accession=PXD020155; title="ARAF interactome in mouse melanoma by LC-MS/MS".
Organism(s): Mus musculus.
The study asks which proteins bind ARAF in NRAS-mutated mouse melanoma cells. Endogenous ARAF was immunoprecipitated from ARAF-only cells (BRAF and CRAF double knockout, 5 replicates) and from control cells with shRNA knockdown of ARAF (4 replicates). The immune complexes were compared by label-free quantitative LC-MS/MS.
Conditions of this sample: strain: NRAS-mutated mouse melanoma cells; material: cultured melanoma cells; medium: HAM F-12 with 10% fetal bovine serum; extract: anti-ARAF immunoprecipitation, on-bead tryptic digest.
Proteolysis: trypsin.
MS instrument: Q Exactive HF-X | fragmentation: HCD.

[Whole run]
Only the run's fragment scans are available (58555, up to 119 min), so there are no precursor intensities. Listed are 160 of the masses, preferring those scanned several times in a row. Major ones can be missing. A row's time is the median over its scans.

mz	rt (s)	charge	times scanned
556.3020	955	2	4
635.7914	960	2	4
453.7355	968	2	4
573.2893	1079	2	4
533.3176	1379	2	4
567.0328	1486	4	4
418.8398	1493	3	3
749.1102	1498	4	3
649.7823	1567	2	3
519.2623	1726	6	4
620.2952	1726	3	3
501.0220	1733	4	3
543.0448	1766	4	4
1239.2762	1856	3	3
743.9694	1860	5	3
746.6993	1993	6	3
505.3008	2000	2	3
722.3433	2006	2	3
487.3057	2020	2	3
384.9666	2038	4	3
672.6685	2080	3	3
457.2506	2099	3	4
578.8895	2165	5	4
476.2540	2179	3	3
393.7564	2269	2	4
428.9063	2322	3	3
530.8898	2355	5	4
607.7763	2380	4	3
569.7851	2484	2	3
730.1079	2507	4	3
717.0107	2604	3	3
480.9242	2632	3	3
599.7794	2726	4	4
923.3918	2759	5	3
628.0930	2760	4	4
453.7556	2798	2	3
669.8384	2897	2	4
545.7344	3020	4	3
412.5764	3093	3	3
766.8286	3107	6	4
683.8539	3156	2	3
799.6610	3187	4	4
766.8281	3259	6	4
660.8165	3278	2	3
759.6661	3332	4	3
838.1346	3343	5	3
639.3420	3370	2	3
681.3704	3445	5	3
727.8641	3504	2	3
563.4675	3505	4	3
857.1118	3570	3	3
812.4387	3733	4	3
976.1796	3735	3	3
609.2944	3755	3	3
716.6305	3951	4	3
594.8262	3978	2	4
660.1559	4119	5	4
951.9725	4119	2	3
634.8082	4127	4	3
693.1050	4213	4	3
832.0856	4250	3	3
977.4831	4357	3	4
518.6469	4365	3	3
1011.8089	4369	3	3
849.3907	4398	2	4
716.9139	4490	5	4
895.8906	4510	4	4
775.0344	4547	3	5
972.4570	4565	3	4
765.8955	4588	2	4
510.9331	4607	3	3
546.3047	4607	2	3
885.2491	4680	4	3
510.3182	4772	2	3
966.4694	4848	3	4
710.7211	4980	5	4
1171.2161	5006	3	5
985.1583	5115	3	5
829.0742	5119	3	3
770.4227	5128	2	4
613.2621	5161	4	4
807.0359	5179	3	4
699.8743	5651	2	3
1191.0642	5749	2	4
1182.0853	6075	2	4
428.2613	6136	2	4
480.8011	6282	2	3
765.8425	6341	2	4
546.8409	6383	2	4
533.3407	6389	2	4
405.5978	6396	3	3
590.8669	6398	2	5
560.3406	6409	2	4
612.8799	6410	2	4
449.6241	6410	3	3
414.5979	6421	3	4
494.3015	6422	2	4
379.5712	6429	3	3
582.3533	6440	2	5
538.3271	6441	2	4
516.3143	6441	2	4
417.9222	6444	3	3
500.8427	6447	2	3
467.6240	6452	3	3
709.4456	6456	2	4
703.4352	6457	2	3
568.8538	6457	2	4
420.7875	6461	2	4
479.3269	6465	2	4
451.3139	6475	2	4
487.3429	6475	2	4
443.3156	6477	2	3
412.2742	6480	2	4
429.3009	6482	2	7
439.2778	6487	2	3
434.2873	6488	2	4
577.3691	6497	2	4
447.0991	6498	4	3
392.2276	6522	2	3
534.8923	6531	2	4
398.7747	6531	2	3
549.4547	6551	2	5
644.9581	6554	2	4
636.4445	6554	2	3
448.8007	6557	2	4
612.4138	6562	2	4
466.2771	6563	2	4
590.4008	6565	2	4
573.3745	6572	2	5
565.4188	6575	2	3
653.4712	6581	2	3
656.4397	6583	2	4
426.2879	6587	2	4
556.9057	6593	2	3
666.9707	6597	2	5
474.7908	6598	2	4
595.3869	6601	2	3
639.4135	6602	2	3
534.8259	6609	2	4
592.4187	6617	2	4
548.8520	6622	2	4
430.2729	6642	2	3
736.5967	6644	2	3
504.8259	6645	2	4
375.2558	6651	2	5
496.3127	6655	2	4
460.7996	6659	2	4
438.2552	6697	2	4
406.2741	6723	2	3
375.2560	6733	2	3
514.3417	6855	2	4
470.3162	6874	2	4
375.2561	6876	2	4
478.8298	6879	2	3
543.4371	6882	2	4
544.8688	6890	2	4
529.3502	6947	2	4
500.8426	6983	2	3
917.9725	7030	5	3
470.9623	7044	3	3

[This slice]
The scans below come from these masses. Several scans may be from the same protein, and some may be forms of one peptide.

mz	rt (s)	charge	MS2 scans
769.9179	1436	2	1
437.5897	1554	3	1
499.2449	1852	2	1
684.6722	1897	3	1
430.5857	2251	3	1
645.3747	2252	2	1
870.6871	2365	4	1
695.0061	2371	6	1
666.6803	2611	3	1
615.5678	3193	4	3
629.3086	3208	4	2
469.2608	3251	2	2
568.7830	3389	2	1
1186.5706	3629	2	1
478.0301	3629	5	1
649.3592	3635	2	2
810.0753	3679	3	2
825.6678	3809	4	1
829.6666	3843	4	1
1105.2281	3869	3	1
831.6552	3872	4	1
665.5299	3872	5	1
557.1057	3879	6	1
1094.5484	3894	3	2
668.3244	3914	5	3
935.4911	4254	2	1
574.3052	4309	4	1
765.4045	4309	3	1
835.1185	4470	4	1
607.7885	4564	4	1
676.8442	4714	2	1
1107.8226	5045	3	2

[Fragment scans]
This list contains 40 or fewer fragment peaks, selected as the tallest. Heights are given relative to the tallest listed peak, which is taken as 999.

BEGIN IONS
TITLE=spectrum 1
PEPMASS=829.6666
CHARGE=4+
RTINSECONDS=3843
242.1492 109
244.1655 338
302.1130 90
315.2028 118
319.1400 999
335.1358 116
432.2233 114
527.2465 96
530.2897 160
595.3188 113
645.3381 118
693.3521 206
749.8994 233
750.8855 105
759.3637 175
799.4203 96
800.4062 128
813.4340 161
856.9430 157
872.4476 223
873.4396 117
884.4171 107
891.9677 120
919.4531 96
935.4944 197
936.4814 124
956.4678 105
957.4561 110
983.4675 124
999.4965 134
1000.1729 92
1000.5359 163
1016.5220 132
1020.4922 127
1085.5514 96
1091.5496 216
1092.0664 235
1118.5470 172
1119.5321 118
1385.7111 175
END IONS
Interpretation: NGFIQSLKDDP[Oxidation]SQSANVLGEAQKLNDSQAPK - favoured
Fragment annotation: internal-IQ at 242.1492, y2 at 244.1655, b3-NH3 at 302.1130, y3 at 315.2028, b3 at 319.1400, b4 at 432.2233, y5 at 530.2897, y13++ at 693.3521, y14++ at 749.8994, y7 at 759.3637, y15++ at 799.4203, y8 at 872.4476, y17++ at 891.9677, y26+++ at 919.4531, y18++ at 935.4944, b18-NH3++ at 957.4561, y19++ at 999.4965, y9 at 1000.5359, b10 at 1118.5470, y13 at 1385.7111

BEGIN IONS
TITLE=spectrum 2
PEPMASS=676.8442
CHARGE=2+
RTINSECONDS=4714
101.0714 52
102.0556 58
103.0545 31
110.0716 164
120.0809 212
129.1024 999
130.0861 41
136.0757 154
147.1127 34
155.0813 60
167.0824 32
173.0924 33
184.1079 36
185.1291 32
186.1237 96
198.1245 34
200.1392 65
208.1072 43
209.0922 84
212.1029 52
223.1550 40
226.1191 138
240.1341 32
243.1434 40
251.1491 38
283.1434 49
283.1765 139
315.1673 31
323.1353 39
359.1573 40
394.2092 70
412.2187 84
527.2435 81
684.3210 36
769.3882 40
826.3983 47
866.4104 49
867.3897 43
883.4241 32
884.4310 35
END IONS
Interpretation: KPAVDM[Oxidation]NFMRK - outside chance or KPAVDMNFM[Oxidation]RK - outside chance
Fragment annotation (first sequence): Imm-F at 120.0809, y1-H2O at 129.1024, y1-NH3 at 130.0861, y1 at 147.1127

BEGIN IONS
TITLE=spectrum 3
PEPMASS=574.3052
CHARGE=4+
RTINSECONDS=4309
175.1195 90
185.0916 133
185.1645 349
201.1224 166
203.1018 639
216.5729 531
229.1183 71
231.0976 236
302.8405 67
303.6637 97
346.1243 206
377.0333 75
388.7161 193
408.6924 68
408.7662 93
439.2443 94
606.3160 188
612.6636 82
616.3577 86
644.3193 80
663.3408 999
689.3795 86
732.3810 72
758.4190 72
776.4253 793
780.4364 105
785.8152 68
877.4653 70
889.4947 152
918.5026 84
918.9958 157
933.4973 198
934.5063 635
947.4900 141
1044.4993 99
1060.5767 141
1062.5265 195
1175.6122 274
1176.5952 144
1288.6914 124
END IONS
Interpretation: TEDLFENRLSSLIIGSSKER - probable
Fragment annotation: y1 at 175.1195, internal-LS at 201.1224, a2 at 203.1018, internal-DL at 229.1183, b2 at 231.0976, y5++ at 303.6637, b3 at 346.1243, y7++ at 388.7161, y5 at 606.3160, y16+++ at 612.6636, y6 at 663.3408, y7-H2O at 758.4190, y7 at 776.4253, y16++ at 918.5026

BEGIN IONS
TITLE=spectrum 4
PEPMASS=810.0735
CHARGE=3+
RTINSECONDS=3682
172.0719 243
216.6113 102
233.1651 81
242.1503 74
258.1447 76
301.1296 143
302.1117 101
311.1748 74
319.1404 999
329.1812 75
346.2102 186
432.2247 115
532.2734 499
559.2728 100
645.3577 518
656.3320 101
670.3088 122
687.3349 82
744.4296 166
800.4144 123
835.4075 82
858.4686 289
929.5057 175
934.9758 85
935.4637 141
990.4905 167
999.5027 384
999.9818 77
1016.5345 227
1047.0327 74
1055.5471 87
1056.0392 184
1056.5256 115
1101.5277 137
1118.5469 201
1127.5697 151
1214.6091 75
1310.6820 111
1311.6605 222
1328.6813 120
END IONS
Interpretation: NGFIQSLKDDPS[Dehydrated]QSANVLGEAQK - favoured or NGFIQSLKD[Dehydrated]DPSQSANVLGEAQK - outside chance or NGFIQSLKDD[Dehydrated]PSQSANVLGEAQK - outside chance
Fragment annotation (first sequence): b2 at 172.0719, internal-IQ at 242.1503, y2-NH3 at 258.1447, b3-H2O at 301.1296, b3-NH3 at 302.1117, b3 at 319.1404, y3-NH3 at 329.1812, y3 at 346.2102, b4 at 432.2247, y5 at 532.2734, y6 at 645.3577, y7 at 744.4296, y8 at 858.4686, y9 at 929.5057, y18++ at 934.9758, y19-NH3++ at 990.4905, y10-NH3 at 999.5027, y10 at 1016.5345, y20-NH3++ at 1047.0327, y20++ at 1055.5471, b10-NH3 at 1101.5277, b10 at 1118.5469, y11-NH3 at 1127.5697, precursor++ at 1214.6091, y13 at 1310.6820

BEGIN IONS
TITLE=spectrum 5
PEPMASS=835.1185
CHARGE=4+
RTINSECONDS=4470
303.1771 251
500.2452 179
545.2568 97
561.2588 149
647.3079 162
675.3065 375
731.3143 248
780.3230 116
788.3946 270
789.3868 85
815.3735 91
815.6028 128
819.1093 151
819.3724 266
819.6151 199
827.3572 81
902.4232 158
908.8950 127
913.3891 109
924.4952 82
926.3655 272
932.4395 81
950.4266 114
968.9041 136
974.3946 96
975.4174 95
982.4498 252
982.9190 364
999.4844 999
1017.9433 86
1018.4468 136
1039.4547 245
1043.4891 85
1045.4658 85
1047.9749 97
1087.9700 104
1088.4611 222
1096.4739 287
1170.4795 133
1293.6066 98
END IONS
Interpretation: ADNNFNKEQQNAFYEILNM[Oxidation]PNLNEEQR, carrying a calcium ion in place of two protons (+37.947 Da) at an undetermined site - probable
Fragment annotation: y2 at 303.1771, y8++ at 500.2452, y4 at 561.2588, y5 at 675.3065, y6 at 788.3946, y13++ at 827.3572, y7 at 902.4232, y14++ at 908.8950, b15++ at 926.3655, y15-CH4SO++ at 950.4266, b16-NH3++ at 974.3946, y15++ at 982.4498, b16++ at 982.9190, y8 at 999.4844, y16++ at 1017.9433, y16++ 13C at 1018.4468, b17++ at 1039.4547, b18-NH3++ at 1087.9700, b18++ at 1096.4739

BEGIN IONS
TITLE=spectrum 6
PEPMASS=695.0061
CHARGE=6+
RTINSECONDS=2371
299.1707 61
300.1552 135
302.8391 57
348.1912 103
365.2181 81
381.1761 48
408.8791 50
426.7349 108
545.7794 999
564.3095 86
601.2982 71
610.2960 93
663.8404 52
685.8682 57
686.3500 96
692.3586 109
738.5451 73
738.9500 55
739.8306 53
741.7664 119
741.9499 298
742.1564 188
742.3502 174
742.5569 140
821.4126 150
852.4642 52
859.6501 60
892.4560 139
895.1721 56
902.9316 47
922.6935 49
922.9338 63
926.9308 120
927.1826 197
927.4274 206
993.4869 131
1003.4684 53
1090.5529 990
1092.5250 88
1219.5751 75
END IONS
Interpretation: no confident match

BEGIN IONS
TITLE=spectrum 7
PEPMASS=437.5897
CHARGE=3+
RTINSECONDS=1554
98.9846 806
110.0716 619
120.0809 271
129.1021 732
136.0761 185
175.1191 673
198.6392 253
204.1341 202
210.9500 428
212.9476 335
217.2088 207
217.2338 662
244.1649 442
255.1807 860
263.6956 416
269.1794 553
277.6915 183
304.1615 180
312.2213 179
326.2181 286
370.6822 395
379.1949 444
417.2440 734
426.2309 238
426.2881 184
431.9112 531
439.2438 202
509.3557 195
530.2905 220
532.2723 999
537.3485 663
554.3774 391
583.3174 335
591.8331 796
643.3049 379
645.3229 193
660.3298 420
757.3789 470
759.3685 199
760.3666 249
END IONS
Interpretation: KGRVLPQDLER - secure
Fragment annotation: y1 at 175.1191, b5-NH3++ at 269.1794, b5++ at 277.6915, y2 at 304.1615, b6++ at 326.2181, y6-NH3++ at 370.6822, y6++ at 379.1949, y3 at 417.2440, precursor-NH3+++ at 431.9112, b8-NH3++ at 439.2438, y4 at 532.2723, b5-NH3 at 537.3485, b5 at 554.3774, y10-NH3++ at 583.3174, y10++ at 591.8331, y5-NH3 at 643.3049, y5 at 660.3298, y6 at 757.3789

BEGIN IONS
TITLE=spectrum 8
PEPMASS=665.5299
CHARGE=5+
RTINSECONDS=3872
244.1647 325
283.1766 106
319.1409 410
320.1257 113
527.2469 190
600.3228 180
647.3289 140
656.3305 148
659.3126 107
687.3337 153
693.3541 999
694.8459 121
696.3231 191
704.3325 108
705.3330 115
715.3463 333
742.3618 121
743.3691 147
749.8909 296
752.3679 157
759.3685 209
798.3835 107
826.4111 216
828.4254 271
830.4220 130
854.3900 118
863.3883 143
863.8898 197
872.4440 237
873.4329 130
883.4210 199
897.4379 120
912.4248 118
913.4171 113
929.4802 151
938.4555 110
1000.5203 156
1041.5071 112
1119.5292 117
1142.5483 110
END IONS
Interpretation: not identified

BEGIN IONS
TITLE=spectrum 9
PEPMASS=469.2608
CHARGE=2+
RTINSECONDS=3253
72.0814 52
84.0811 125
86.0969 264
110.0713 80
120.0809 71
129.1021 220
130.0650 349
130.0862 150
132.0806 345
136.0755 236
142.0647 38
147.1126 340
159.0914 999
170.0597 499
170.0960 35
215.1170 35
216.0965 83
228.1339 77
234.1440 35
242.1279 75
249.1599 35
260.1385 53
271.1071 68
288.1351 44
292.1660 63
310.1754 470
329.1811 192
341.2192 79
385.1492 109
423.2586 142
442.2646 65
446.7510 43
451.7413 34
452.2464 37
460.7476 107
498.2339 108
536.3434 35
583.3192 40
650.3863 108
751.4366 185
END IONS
Interpretation: WTNLLYK - secure
Fragment annotation: Imm-K-NH3 at 84.0811, Imm-L/I at 86.0969, y1-H2O at 129.1021, y1-NH3 at 130.0862, Imm-Y at 136.0755, y1 at 147.1126, Imm-W at 159.0914, internal-TN at 216.0965, internal-NL at 228.1339, a2 at 260.1385, b2 at 288.1351, y2-H2O at 292.1660, y2 at 310.1754, internal-TNL at 329.1811, internal-NLL at 341.2192, b3-NH3 at 385.1492, y3 at 423.2586, internal-TNLL at 442.2646, precursor-NH3++ at 460.7476, b4-NH3 at 498.2339, y4 at 536.3434, y5 at 650.3863, y6 at 751.4366

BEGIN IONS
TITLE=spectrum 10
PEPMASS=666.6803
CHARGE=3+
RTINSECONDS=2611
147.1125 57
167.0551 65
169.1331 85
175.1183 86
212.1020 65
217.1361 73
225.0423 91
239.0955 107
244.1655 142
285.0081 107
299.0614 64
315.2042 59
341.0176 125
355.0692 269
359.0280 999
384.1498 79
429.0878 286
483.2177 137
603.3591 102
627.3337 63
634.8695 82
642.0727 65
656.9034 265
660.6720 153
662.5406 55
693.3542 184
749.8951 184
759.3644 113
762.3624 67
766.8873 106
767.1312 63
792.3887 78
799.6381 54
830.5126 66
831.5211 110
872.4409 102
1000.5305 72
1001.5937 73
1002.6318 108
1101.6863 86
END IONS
Interpretation: QSANVLGEAQKLNDSQAPK - probable
Fragment annotation: y1 at 147.1125, y2 at 244.1655, y3 at 315.2042, b4-NH3 at 384.1498, b5-NH3 at 483.2177, precursor-H2O+++ at 660.6720, y13++ at 693.3542, y14++ at 749.8951, y7 at 759.3644, y8 at 872.4409, y9 at 1000.5305

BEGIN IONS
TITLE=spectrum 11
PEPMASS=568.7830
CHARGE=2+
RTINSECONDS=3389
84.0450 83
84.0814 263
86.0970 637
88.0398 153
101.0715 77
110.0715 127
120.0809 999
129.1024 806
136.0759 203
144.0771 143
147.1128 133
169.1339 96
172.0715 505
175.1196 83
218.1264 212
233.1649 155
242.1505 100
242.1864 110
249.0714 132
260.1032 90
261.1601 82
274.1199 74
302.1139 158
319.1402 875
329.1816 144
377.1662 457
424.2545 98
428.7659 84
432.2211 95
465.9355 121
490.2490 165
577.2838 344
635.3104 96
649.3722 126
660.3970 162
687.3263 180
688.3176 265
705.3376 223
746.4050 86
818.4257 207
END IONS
Interpretation: unknown

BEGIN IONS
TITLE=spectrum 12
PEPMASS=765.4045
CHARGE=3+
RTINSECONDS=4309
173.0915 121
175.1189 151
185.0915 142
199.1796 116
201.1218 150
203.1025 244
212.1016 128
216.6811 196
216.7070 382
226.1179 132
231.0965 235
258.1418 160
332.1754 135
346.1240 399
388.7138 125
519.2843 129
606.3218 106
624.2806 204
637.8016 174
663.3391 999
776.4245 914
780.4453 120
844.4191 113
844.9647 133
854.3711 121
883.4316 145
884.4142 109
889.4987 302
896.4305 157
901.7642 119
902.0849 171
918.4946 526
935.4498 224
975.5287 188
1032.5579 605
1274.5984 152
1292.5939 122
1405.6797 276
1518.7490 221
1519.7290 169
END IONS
Same neutral mass as scan 3, at another charge and at about the same time. Shared peaks include scan 3's b2, b3, y1, y5, y6, y7, y7++ and y16++.
Interpretation: TEDLFENRLSSLIIGSSKER - secure
Fragment annotation: y1 at 175.1189, internal-LS at 201.1218, a2 at 203.1025, b2 at 231.0965, internal-KE at 258.1418, y6++ at 332.1754, b3 at 346.1240, y7++ at 388.7138, y4 at 519.2843, y5 at 606.3218, b11-H2O++ at 637.8016, y6 at 663.3391, y7 at 776.4245, y14++ at 780.4453, y15++ at 844.9647, y8 at 889.4987, y16++ at 918.4946, y18++ at 1032.5579, b11-H2O at 1274.5984, b11 at 1292.5939, b12 at 1405.6797

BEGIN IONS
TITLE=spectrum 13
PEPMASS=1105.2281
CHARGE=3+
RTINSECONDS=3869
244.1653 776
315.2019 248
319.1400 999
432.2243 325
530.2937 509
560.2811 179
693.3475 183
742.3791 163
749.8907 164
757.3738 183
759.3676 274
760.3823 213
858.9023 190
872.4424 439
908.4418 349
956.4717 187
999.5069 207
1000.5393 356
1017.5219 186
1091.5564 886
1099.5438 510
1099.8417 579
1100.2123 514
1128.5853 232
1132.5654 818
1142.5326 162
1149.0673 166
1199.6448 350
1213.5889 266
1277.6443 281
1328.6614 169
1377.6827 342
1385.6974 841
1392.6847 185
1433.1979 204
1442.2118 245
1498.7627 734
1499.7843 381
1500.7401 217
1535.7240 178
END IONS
Interpretation: no reliable match

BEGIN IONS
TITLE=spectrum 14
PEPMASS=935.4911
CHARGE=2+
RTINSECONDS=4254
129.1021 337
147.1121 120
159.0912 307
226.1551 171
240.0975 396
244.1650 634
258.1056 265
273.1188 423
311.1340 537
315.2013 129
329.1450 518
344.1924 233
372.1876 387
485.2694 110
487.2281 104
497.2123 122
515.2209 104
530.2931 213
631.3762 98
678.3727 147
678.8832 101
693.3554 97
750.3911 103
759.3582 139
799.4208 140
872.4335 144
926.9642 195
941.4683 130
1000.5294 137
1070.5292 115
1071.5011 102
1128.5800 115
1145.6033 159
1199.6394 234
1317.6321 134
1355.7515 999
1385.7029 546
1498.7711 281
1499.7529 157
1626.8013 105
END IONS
Against scan 10, this peptide measures about 128.05 Da lighter. Shared peaks include that scan's y1, y2, y3, y7, y8, y9 and y13++.
Interpretation: SANVLGEAQKLNDSQAPK - secure
Fragment annotation: y1-H2O at 129.1021, y1 at 147.1121, y2-H2O at 226.1551, internal-GEA-H2O at 240.0975, y2 at 244.1650, internal-GEA at 258.1056, b3 at 273.1188, internal-EAQ-H2O at 311.1340, y3 at 315.2013, internal-EAQ at 329.1450, a4 at 344.1924, b4 at 372.1876, b5 at 485.2694, y5 at 530.2931, y13++ at 693.3554, y7 at 759.3582, y15++ at 799.4208, y8 at 872.4335, precursor-NH3++ at 926.9642, y9 at 1000.5294, y10 at 1128.5800, y11 at 1199.6394, y13 at 1385.7029, y14 at 1498.7711, b16 at 1626.8013

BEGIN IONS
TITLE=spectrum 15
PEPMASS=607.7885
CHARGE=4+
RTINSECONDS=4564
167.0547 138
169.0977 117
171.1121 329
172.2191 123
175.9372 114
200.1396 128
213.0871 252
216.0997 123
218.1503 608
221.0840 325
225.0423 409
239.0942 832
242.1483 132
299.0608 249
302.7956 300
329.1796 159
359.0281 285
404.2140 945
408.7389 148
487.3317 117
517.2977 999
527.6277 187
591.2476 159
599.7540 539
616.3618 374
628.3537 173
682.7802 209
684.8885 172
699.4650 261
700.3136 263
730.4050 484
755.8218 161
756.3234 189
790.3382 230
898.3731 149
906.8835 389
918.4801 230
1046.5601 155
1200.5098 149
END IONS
Interpretation: NGFIQS[Phospho]LKDDPSQSTNVLGEAK - uncertain or NGFIQSLKDDPS[Phospho]QSTNVLGEAK - outside chance
Fragment annotation (first sequence): internal-LG at 171.1121, y2-H2O at 200.1396, internal-DP at 213.0871, y2 at 218.1503, internal-IQ at 242.1483, y3-H2O at 329.1796, y4 at 404.2140, y5 at 517.2977, b10-NH3++ at 591.2476, b10++ at 599.7540, y6 at 616.3618, b12-H2O++ at 682.7802, y7 at 730.4050, b13++ at 755.8218, b13++ 13C at 756.3234, b14-H2O++ at 790.3382, b16-NH3++ at 898.3731, b16++ at 906.8835, y9 at 918.4801, y10 at 1046.5601

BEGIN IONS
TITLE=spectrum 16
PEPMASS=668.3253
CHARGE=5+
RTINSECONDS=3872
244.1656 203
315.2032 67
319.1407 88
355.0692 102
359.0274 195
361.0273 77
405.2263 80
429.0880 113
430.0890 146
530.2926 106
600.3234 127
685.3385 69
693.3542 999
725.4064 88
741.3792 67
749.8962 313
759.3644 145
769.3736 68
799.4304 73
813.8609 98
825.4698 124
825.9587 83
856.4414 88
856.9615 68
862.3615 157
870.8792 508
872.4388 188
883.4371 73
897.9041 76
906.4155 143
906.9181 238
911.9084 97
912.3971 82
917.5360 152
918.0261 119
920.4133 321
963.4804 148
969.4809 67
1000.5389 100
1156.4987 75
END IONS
Interpretation: NGFIQSLKDDPSQSANVLGEAQKLNDSQAPK with a calcium ion in place of two protons (+37.947 Da); the site is not settled - uncertain
Fragment annotation: y2 at 244.1656, y3 at 315.2032, b3 at 319.1407, y5 at 530.2926, y11++ at 600.3234, y13++ at 693.3542, y14-NH3++ at 741.3792, y14++ at 749.8962, y7 at 759.3644, y15++ at 799.4304, b15++ at 813.8609, b16-NH3++ at 862.3615, b16++ at 870.8792, b17-NH3++ at 911.9084, b17++ at 920.4133, y9 at 1000.5389, b10 at 1156.4987

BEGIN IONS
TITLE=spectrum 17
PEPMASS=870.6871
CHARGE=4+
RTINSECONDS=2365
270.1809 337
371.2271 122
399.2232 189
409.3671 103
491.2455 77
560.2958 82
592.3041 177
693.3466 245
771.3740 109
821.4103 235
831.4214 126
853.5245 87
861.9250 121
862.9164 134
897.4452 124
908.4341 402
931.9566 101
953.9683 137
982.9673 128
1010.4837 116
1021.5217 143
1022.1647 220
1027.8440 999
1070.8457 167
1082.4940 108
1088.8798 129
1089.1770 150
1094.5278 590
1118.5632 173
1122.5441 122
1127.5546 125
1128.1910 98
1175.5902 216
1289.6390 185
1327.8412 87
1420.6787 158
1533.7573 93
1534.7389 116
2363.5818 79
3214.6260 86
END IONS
Interpretation: VVAEPQAQRVQEGKDSSHLMNGPISQTTSQTR - probable
Fragment annotation: b3 at 270.1809, a4 at 371.2271, b4 at 399.2232, y4 at 491.2455, y5 at 592.3041, y6 at 693.3466, y7 at 821.4103, b16++ at 861.9250, y8 at 908.4341, y9 at 1021.5217, y28+++ at 1027.8440, y29+++ at 1070.8457, y30+++ at 1094.5278, y10 at 1118.5632, y31+++ at 1127.5546, y11 at 1175.5902, y12 at 1289.6390, y13 at 1420.6787, y14 at 1533.7573

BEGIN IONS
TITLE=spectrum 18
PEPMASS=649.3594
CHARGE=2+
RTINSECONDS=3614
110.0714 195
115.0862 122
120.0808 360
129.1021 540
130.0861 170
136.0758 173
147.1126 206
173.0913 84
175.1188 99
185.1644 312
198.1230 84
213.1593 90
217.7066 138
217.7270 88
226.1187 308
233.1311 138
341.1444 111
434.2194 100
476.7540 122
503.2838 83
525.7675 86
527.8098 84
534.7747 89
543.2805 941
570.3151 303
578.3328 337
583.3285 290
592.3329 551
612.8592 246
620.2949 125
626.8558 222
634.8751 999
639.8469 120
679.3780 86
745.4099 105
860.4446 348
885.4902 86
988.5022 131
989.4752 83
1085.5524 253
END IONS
Interpretation: VLPQDLERAGLS - probable
Fragment annotation: a2 at 185.1644, b2 at 213.1593, internal-PQD at 341.1444, y10++ at 543.2805, y7 at 745.4099, y8 at 860.4446, y9 at 988.5022, y10 at 1085.5524

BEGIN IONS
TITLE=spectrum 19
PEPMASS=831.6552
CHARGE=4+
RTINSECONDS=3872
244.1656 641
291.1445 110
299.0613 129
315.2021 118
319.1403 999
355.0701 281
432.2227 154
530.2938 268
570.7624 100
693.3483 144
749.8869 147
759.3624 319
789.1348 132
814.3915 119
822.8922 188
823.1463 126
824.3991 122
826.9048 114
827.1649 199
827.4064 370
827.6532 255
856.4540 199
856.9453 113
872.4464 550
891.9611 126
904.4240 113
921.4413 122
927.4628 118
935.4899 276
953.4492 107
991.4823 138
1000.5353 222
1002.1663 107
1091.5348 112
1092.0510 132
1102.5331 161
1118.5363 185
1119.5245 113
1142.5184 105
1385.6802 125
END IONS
Interpretation: NGFIQSLKDDPSQSANVLGEAQKLNDSQAPK plus an aluminium ion in place of three protons (+23.958 Da), site not determined - uncertain
Fragment annotation: y2 at 244.1656, a3 at 291.1445, y3 at 315.2021, b3 at 319.1403, b4 at 432.2227, y5 at 530.2938, y13++ at 693.3483, y14++ at 749.8869, y7 at 759.3624, precursor-H2O++++ at 827.1649, precursor-NH3++++ at 827.4064, precursor-NH3++++ 13C at 827.6532, y16++ at 856.4540, y8 at 872.4464, y17++ at 891.9611, b17-H2O++ at 904.4240, y18++ at 935.4899, y9 at 1000.5353, b10 at 1142.5184, y13 at 1385.6802

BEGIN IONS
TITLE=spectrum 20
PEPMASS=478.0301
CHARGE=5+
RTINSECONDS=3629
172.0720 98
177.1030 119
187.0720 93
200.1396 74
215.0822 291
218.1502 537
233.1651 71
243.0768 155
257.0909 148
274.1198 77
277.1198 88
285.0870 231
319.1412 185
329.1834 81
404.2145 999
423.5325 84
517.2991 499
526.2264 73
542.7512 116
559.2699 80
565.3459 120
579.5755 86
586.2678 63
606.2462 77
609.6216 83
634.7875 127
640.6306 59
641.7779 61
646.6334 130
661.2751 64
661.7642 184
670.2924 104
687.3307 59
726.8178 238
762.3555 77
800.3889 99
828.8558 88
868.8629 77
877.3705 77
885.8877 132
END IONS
Interpretation: no peptide assigned

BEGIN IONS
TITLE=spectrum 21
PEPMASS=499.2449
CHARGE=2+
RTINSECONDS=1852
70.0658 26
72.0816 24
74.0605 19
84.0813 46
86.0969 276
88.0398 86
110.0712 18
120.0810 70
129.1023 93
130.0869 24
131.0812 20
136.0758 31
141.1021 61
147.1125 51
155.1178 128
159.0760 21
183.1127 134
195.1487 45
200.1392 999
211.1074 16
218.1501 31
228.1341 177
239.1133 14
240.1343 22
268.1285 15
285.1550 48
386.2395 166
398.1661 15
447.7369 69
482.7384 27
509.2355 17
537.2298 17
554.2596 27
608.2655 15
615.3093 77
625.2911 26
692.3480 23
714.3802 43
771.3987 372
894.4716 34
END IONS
Interpretation: TGFTESVEK - probable
Fragment annotation: Imm-V at 72.0816, a1 at 74.0605, Imm-K-NH3 at 84.0813, Imm-F at 120.0810, y1-H2O at 129.1023, y1-NH3 at 130.0869, a2 at 131.0812, y1 at 147.1125, b2 at 159.0760, y6 at 692.3480
Probable second peptide in the scan: NIGVDNPAAK (2+, m/z 499.77): y2 at 218.1501, b2 at 228.1341, b3 at 285.1550, y4 at 386.2395, y6 at 615.3093, y7 at 714.3802, y8 at 771.3987

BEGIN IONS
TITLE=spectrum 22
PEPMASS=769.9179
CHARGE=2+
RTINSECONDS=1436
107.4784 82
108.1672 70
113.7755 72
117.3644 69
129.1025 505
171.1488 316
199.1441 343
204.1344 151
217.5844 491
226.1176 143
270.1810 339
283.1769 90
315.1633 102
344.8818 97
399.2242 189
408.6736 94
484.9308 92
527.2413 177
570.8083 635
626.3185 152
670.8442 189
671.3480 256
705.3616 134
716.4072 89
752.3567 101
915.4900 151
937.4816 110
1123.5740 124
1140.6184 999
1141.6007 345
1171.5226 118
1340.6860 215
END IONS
Interpretation: VVAEPQAQRVQEGK - probable
Fragment annotation: y1-H2O at 129.1025, a2 at 171.1488, b2 at 199.1441, y2 at 204.1344, internal-PQ at 226.1176, b3 at 270.1810, y3-H2O at 315.1633, b4 at 399.2242, y10++ at 570.8083, y11-H2O++ at 626.3185, y12++ at 670.8442, y12++ 13C at 671.3480, y6 at 716.4072, y8 at 915.4900, y10-NH3 at 1123.5740, y10 at 1140.6184, y12 at 1340.6860

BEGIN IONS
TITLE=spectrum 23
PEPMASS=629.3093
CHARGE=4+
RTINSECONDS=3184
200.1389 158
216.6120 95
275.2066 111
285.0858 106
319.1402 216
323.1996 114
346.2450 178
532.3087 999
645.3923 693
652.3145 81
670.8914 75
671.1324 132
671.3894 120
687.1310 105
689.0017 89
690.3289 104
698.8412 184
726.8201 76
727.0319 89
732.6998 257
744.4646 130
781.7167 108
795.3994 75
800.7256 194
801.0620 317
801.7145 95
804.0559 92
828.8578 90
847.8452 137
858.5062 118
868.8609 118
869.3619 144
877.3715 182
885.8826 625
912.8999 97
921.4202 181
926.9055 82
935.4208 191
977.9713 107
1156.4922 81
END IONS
Interpretation: NGFIQSLKDDPSQSTNVLGEAKK with a calcium ion in place of two protons (+37.947 Da); the site is not settled - probable
Fragment annotation: internal-AK at 200.1389, y2 at 275.2066, b3 at 319.1402, y6++ at 323.1996, y3 at 346.2450, y5 at 532.3087, y6 at 645.3923, y18+++ at 652.3145, y20+++ at 732.6998, y7 at 744.4646, y21+++ at 781.7167, y22+++ at 800.7256, y22+++ 13C at 801.0620, b15++ at 828.8578, y8 at 858.5062, b16-NH3++ at 877.3715, b16++ at 885.8826, b17-NH3++ at 926.9055, b17++ at 935.4208, y18++ at 977.9713, b10 at 1156.4922

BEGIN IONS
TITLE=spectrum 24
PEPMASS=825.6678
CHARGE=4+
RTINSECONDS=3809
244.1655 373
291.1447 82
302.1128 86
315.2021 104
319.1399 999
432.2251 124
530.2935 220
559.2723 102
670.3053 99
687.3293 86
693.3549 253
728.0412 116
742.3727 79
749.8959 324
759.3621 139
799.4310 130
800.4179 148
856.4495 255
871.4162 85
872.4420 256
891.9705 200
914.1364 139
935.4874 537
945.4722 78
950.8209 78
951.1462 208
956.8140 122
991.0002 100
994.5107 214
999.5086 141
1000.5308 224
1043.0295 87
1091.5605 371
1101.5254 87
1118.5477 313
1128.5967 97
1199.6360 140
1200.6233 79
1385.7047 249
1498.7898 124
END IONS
Compared with scan 10, the neutral mass is about 1301.62 Da heavier. The peaks in common include that scan's y2, y3, y7, y8, y13++ and y14++.
Interpretation: NGFIQSLKDDPSQSANVLGEAQKLNDSQAPK - secure
Fragment annotation: y2 at 244.1655, a3 at 291.1447, b3-NH3 at 302.1128, y3 at 315.2021, b3 at 319.1399, b4 at 432.2251, y5 at 530.2935, y13++ at 693.3549, y21+++ at 728.0412, y14++ at 749.8959, y7 at 759.3621, y15++ at 799.4310, y16++ at 856.4495, y8 at 872.4420, y17++ at 891.9705, y26+++ at 914.1364, y18++ at 935.4874, y27+++ at 956.8140, y19-NH3++ at 991.0002, y28+++ at 994.5107, y19++ at 999.5086, y20++ at 1043.0295, y21++ at 1091.5605, b10-NH3 at 1101.5254, b10 at 1118.5477, y10 at 1128.5967, y11 at 1199.6360, y13 at 1385.7047, y14 at 1498.7898

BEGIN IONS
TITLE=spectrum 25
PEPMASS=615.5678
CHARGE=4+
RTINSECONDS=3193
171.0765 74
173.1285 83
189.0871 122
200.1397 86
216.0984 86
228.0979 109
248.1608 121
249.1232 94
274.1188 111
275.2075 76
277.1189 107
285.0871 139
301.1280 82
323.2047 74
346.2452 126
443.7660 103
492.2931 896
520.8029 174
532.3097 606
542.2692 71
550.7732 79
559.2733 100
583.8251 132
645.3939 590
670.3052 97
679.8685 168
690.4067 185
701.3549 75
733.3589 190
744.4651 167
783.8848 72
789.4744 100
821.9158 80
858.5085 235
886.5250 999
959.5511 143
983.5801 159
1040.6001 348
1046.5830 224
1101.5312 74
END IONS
Interpretation: N[Ammonia-loss]GFIQSLKDDPSQSTNVLGEAKK - outside chance or NGFIQ[Ammonia-loss]SLKDDPSQSTNVLGEAKK - outside chance
Fragment annotation (first sequence): a3 at 274.1188, y2 at 275.2075, b3-NH3 at 285.0871, y6++ at 323.2047, y3 at 346.2452, y5 at 532.3097, y6 at 645.3939, y13++ at 679.8685, y7 at 744.4651, y8 at 858.5085, y9 at 959.5511, y10 at 1046.5830, b10 at 1101.5312

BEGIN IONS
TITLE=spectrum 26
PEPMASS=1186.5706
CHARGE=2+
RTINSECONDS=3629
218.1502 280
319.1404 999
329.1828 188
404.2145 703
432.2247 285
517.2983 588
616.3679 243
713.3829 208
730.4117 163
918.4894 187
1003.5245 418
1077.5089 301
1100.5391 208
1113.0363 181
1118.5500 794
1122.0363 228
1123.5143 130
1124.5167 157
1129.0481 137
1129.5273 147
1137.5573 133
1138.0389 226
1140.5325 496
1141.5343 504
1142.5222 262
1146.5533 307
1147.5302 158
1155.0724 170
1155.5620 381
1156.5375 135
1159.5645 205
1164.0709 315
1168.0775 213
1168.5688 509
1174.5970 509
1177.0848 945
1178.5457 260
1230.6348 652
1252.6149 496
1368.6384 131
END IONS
Interpretation: NGFIQSLKDDPSQSTNVLGEAK, carrying an aluminium ion in place of three protons (+23.958 Da) at an undetermined site - uncertain
Fragment annotation: y2 at 218.1502, b3 at 319.1404, y3-H2O at 329.1828, y4 at 404.2145, b4 at 432.2247, y5 at 517.2983, y6 at 616.3679, y7-NH3 at 713.3829, y7 at 730.4117, y9 at 918.4894, y12 at 1230.6348

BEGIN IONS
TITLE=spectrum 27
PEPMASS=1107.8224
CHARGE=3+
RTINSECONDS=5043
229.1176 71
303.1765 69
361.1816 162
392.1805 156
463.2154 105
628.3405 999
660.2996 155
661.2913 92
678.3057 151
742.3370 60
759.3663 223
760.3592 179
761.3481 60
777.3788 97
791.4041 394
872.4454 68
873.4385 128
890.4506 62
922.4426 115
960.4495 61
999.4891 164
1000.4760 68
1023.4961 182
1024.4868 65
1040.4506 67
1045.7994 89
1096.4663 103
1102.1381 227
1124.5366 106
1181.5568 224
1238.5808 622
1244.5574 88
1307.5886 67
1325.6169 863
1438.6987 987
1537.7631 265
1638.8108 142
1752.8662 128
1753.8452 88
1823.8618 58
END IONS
Interpretation: ADNNFNKEQQNAFYEILNMPNLNEEQR and a calcium ion in place of two protons (+37.947 Da), position not fixed by the fragments - uncertain
Fragment annotation: y2 at 303.1765, b13++ at 761.3481, y8 at 999.4891, y25+++ at 1045.7994, b18++ at 1096.4663, precursor-NH3+++ at 1102.1381, y10 at 1244.5574

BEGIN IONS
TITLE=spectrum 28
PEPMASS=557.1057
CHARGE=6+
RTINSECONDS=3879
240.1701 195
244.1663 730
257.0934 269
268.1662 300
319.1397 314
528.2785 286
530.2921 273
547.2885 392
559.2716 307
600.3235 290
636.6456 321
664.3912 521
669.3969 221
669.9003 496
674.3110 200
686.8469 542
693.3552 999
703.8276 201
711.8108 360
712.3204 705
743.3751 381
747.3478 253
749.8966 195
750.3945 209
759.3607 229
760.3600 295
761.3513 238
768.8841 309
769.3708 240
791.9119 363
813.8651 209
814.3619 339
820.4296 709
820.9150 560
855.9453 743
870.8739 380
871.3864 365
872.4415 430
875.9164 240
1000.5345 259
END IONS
Interpretation: unidentified

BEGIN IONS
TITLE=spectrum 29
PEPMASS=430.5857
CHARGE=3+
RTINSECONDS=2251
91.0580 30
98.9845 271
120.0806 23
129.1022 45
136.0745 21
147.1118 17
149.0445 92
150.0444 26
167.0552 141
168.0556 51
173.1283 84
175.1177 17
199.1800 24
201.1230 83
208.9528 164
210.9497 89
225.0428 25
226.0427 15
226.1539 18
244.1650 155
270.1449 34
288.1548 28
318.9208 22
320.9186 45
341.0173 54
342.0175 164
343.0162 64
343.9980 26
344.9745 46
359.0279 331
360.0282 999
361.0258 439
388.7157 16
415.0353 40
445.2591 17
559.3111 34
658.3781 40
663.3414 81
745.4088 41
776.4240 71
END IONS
Relative to scan 12, the neutral mass is about 1004.46 Da lighter. Shared peaks include that scan's y1, y6, y7 and y7++.
Interpretation: LSSLIIGSSKER - probable
Fragment annotation: a2 at 173.1283, y1 at 175.1177, b2 at 201.1230, b3-H2O at 270.1449, b3 at 288.1548, y7++ at 388.7157, y8++ at 445.2591, y6 at 663.3414, y7 at 776.4240

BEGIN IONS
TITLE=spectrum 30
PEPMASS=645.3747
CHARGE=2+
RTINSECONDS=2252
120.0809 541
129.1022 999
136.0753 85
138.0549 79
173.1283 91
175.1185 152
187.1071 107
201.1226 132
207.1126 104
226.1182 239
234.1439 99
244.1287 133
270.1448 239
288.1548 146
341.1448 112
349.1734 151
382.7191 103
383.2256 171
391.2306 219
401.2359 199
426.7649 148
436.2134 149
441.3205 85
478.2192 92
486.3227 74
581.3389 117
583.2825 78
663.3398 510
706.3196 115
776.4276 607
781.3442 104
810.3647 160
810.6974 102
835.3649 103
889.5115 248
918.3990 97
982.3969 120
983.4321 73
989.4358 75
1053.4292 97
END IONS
The same neutral mass as scan 29, at another charge and at about the same time. The peaks in common include that scan's b2, b3, y1, y6 and y7.
Interpretation: LSSLIIGSSKER - secure
Fragment annotation: a2 at 173.1283, y1 at 175.1185, b2 at 201.1226, b3-H2O at 270.1448, b3 at 288.1548, b4-H2O at 383.2256, b4 at 401.2359, y6 at 663.3398, y7 at 776.4276, y8 at 889.5115

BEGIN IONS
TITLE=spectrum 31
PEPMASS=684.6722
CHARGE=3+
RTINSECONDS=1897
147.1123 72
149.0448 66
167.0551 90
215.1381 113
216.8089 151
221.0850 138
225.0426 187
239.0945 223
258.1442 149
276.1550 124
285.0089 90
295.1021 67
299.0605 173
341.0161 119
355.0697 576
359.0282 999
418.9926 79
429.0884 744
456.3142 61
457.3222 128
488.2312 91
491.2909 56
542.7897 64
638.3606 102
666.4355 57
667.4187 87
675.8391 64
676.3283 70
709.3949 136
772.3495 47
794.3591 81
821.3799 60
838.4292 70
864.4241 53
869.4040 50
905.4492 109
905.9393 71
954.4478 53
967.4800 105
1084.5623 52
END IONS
Interpretation: EISQSRNPSVSEHLPDEK - probable
Fragment annotation: y1 at 147.1123, a2 at 215.1381, y2-H2O at 258.1442, y2 at 276.1550, y4 at 488.2312, y12++ at 676.3283, y16++ at 905.4492, y8 at 954.4478

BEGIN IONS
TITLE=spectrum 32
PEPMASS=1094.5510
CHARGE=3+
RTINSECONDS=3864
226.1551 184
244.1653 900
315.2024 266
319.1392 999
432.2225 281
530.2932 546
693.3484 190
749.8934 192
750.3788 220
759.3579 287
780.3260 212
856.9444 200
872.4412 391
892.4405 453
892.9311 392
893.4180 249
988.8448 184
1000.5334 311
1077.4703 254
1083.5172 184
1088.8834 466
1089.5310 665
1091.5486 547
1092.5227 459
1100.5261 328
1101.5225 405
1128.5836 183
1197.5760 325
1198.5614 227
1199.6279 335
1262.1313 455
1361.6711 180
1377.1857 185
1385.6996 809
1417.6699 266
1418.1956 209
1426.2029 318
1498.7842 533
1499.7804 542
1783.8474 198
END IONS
Interpretation: NGFIQSLKD[Dehydrated]DPSQSANVLGEAQKLNDSQAPK - outside chance or NGFIQSLKDD[Dehydrated]PSQSANVLGEAQKLNDSQAPK - outside chance or NGFIQS[Dehydrated]LKDDPSQSANVLGEAQKLNDSQAPK - outside chance
Fragment annotation (first sequence): y2-H2O at 226.1551, y2 at 244.1653, y3 at 315.2024, b3 at 319.1392, b4 at 432.2225, y5 at 530.2932, y13++ at 693.3484, y14++ at 749.8934, y7 at 759.3579, y8 at 872.4412, b17++ at 892.4405, y9 at 1000.5334, b10-NH3 at 1083.5172, precursor-NH3+++ at 1088.8834, y21++ at 1091.5486, b10 at 1100.5261, b10 13C at 1101.5225, y10 at 1128.5836, b11 at 1197.5760, y11 at 1199.6279, b24++ at 1262.1313, y26++ at 1361.6711, y13 at 1385.6996, y14 at 1498.7842, y14 13C at 1499.7804, b17 at 1783.8474

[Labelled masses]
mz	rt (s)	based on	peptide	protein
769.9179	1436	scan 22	VVAEPQAQRVQEGK	Larp4b
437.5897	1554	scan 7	KGRVLPQDLER	Surf6
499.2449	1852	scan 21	TGFTESVEK	Pcm1
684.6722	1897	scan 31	EISQSRNPSVSEHLPDEK	Pcm1
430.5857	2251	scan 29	LSSLIIGSSKER	Larp4b
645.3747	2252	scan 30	LSSLIIGSSKER	Larp4b
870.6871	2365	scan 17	VVAEPQAQRVQEGKDSSHLMNGPISQTTSQTR	Larp4b
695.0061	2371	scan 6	not assigned	-
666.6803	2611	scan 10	QSANVLGEAQKLNDSQAPK	spa of Staphylococcus aureus, a contaminant
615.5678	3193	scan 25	N[Ammonia-loss]GFIQSLKDDPSQSTNVLGEAKK (only a guess)	spa of Staphylococcus aureus, a contaminant, if the peptide is right
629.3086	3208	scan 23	NGFIQSLKDDPSQSTNVLGEAKK with a calcium ion in place of two protons (+37.947 Da) (unlocalised)	spa of Staphylococcus aureus, a contaminant
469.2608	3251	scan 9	WTNLLYK	Surf6
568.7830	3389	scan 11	not assigned	-
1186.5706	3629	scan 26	NGFIQSLKDDPSQSTNVLGEAK with an aluminium ion in place of three protons (+23.958 Da) (unlocalised) (only a guess)	spa of Staphylococcus aureus, a contaminant, if the peptide is right
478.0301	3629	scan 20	not assigned	-
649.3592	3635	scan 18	VLPQDLERAGLS	Surf6
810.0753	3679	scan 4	NGFIQSLKDDPS[Dehydrated]QSANVLGEAQK (site uncertain)	spa of Staphylococcus aureus, a contaminant
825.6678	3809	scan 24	NGFIQSLKDDPSQSANVLGEAQKLNDSQAPK	spa of Staphylococcus aureus, a contaminant
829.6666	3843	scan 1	NGFIQSLKDDP[Oxidation]SQSANVLGEAQKLNDSQAPK (uncertain)	spa of Staphylococcus aureus, a contaminant, if the peptide is right
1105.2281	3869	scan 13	not assigned	-
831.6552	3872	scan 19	NGFIQSLKDDPSQSANVLGEAQKLNDSQAPK, carrying an aluminium ion in place of three protons (+23.958 Da) at an undetermined site (only a guess)	spa of Staphylococcus aureus, a contaminant, if the peptide is right
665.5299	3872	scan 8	not assigned	-
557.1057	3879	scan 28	not assigned	-
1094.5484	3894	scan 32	NGFIQSLKD[Dehydrated]DPSQSANVLGEAQKLNDSQAPK (site uncertain)	spa of Staphylococcus aureus, a contaminant
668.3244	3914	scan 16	NGFIQSLKDDPSQSANVLGEAQKLNDSQAPK with a calcium ion in place of two protons (+37.947 Da) (unlocalised) (only a guess)	spa of Staphylococcus aureus, a contaminant, if the peptide is right
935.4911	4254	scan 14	SANVLGEAQKLNDSQAPK	spa of Staphylococcus aureus, a contaminant
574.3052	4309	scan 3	TEDLFENRLSSLIIGSSKER	Larp4b
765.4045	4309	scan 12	TEDLFENRLSSLIIGSSKER	Larp4b
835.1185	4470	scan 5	ADNNFNKEQQNAFYEILNM[Oxidation]PNLNEEQR with a calcium ion in place of two protons (+37.947 Da); the site is not settled	spa of Staphylococcus aureus, a contaminant
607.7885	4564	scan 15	NGFIQS[Phospho]LKDDPSQSTNVLGEAK (uncertain)	spa of Staphylococcus aureus, a contaminant, if the peptide is right
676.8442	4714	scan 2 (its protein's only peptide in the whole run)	KPAVDM[Oxidation]NFMRK (only a guess)	Slc4a7, if the peptide is right (rests on one peptide)
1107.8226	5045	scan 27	ADNNFNKEQQNAFYEILNMPNLNEEQR and a calcium ion in place of two protons (+37.947 Da), position not fixed by the fragments (only a guess)	spa of Staphylococcus aureus, a contaminant, if the peptide is right

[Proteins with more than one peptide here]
- Scans 3, 12, 17, 22, 29 and 30: 4 peptides of La-related protein 4B (Larp4b, Q6A0A2). These scans cover residues 9-40 and 548-567 of its 741 residues.
- Scans 4, 5, 10, 14, 23, 24 and 32: 6 peptides of Immunoglobulin G-binding protein A (spa, P38507, Staphylococcus aureus), a common contaminant. These scans cover residues 62-92, 123-145 and 154-180 of its 508 residues. Scans 1, 15, 16, 19, 25, 26 and 27 may belong here too.
- Scans 7, 9 and 18: 3 peptides of Surfeit locus protein 6 (Surf6, P70279). These scans cover residues 264-270 and 341-355 of its 355 residues.
- Scans 21 and 31: 2 peptides of Pericentriolar material 1 protein (Pcm1, Q9R0L6). These scans cover residues 376-393 and 1223-1231 of its 2025 residues.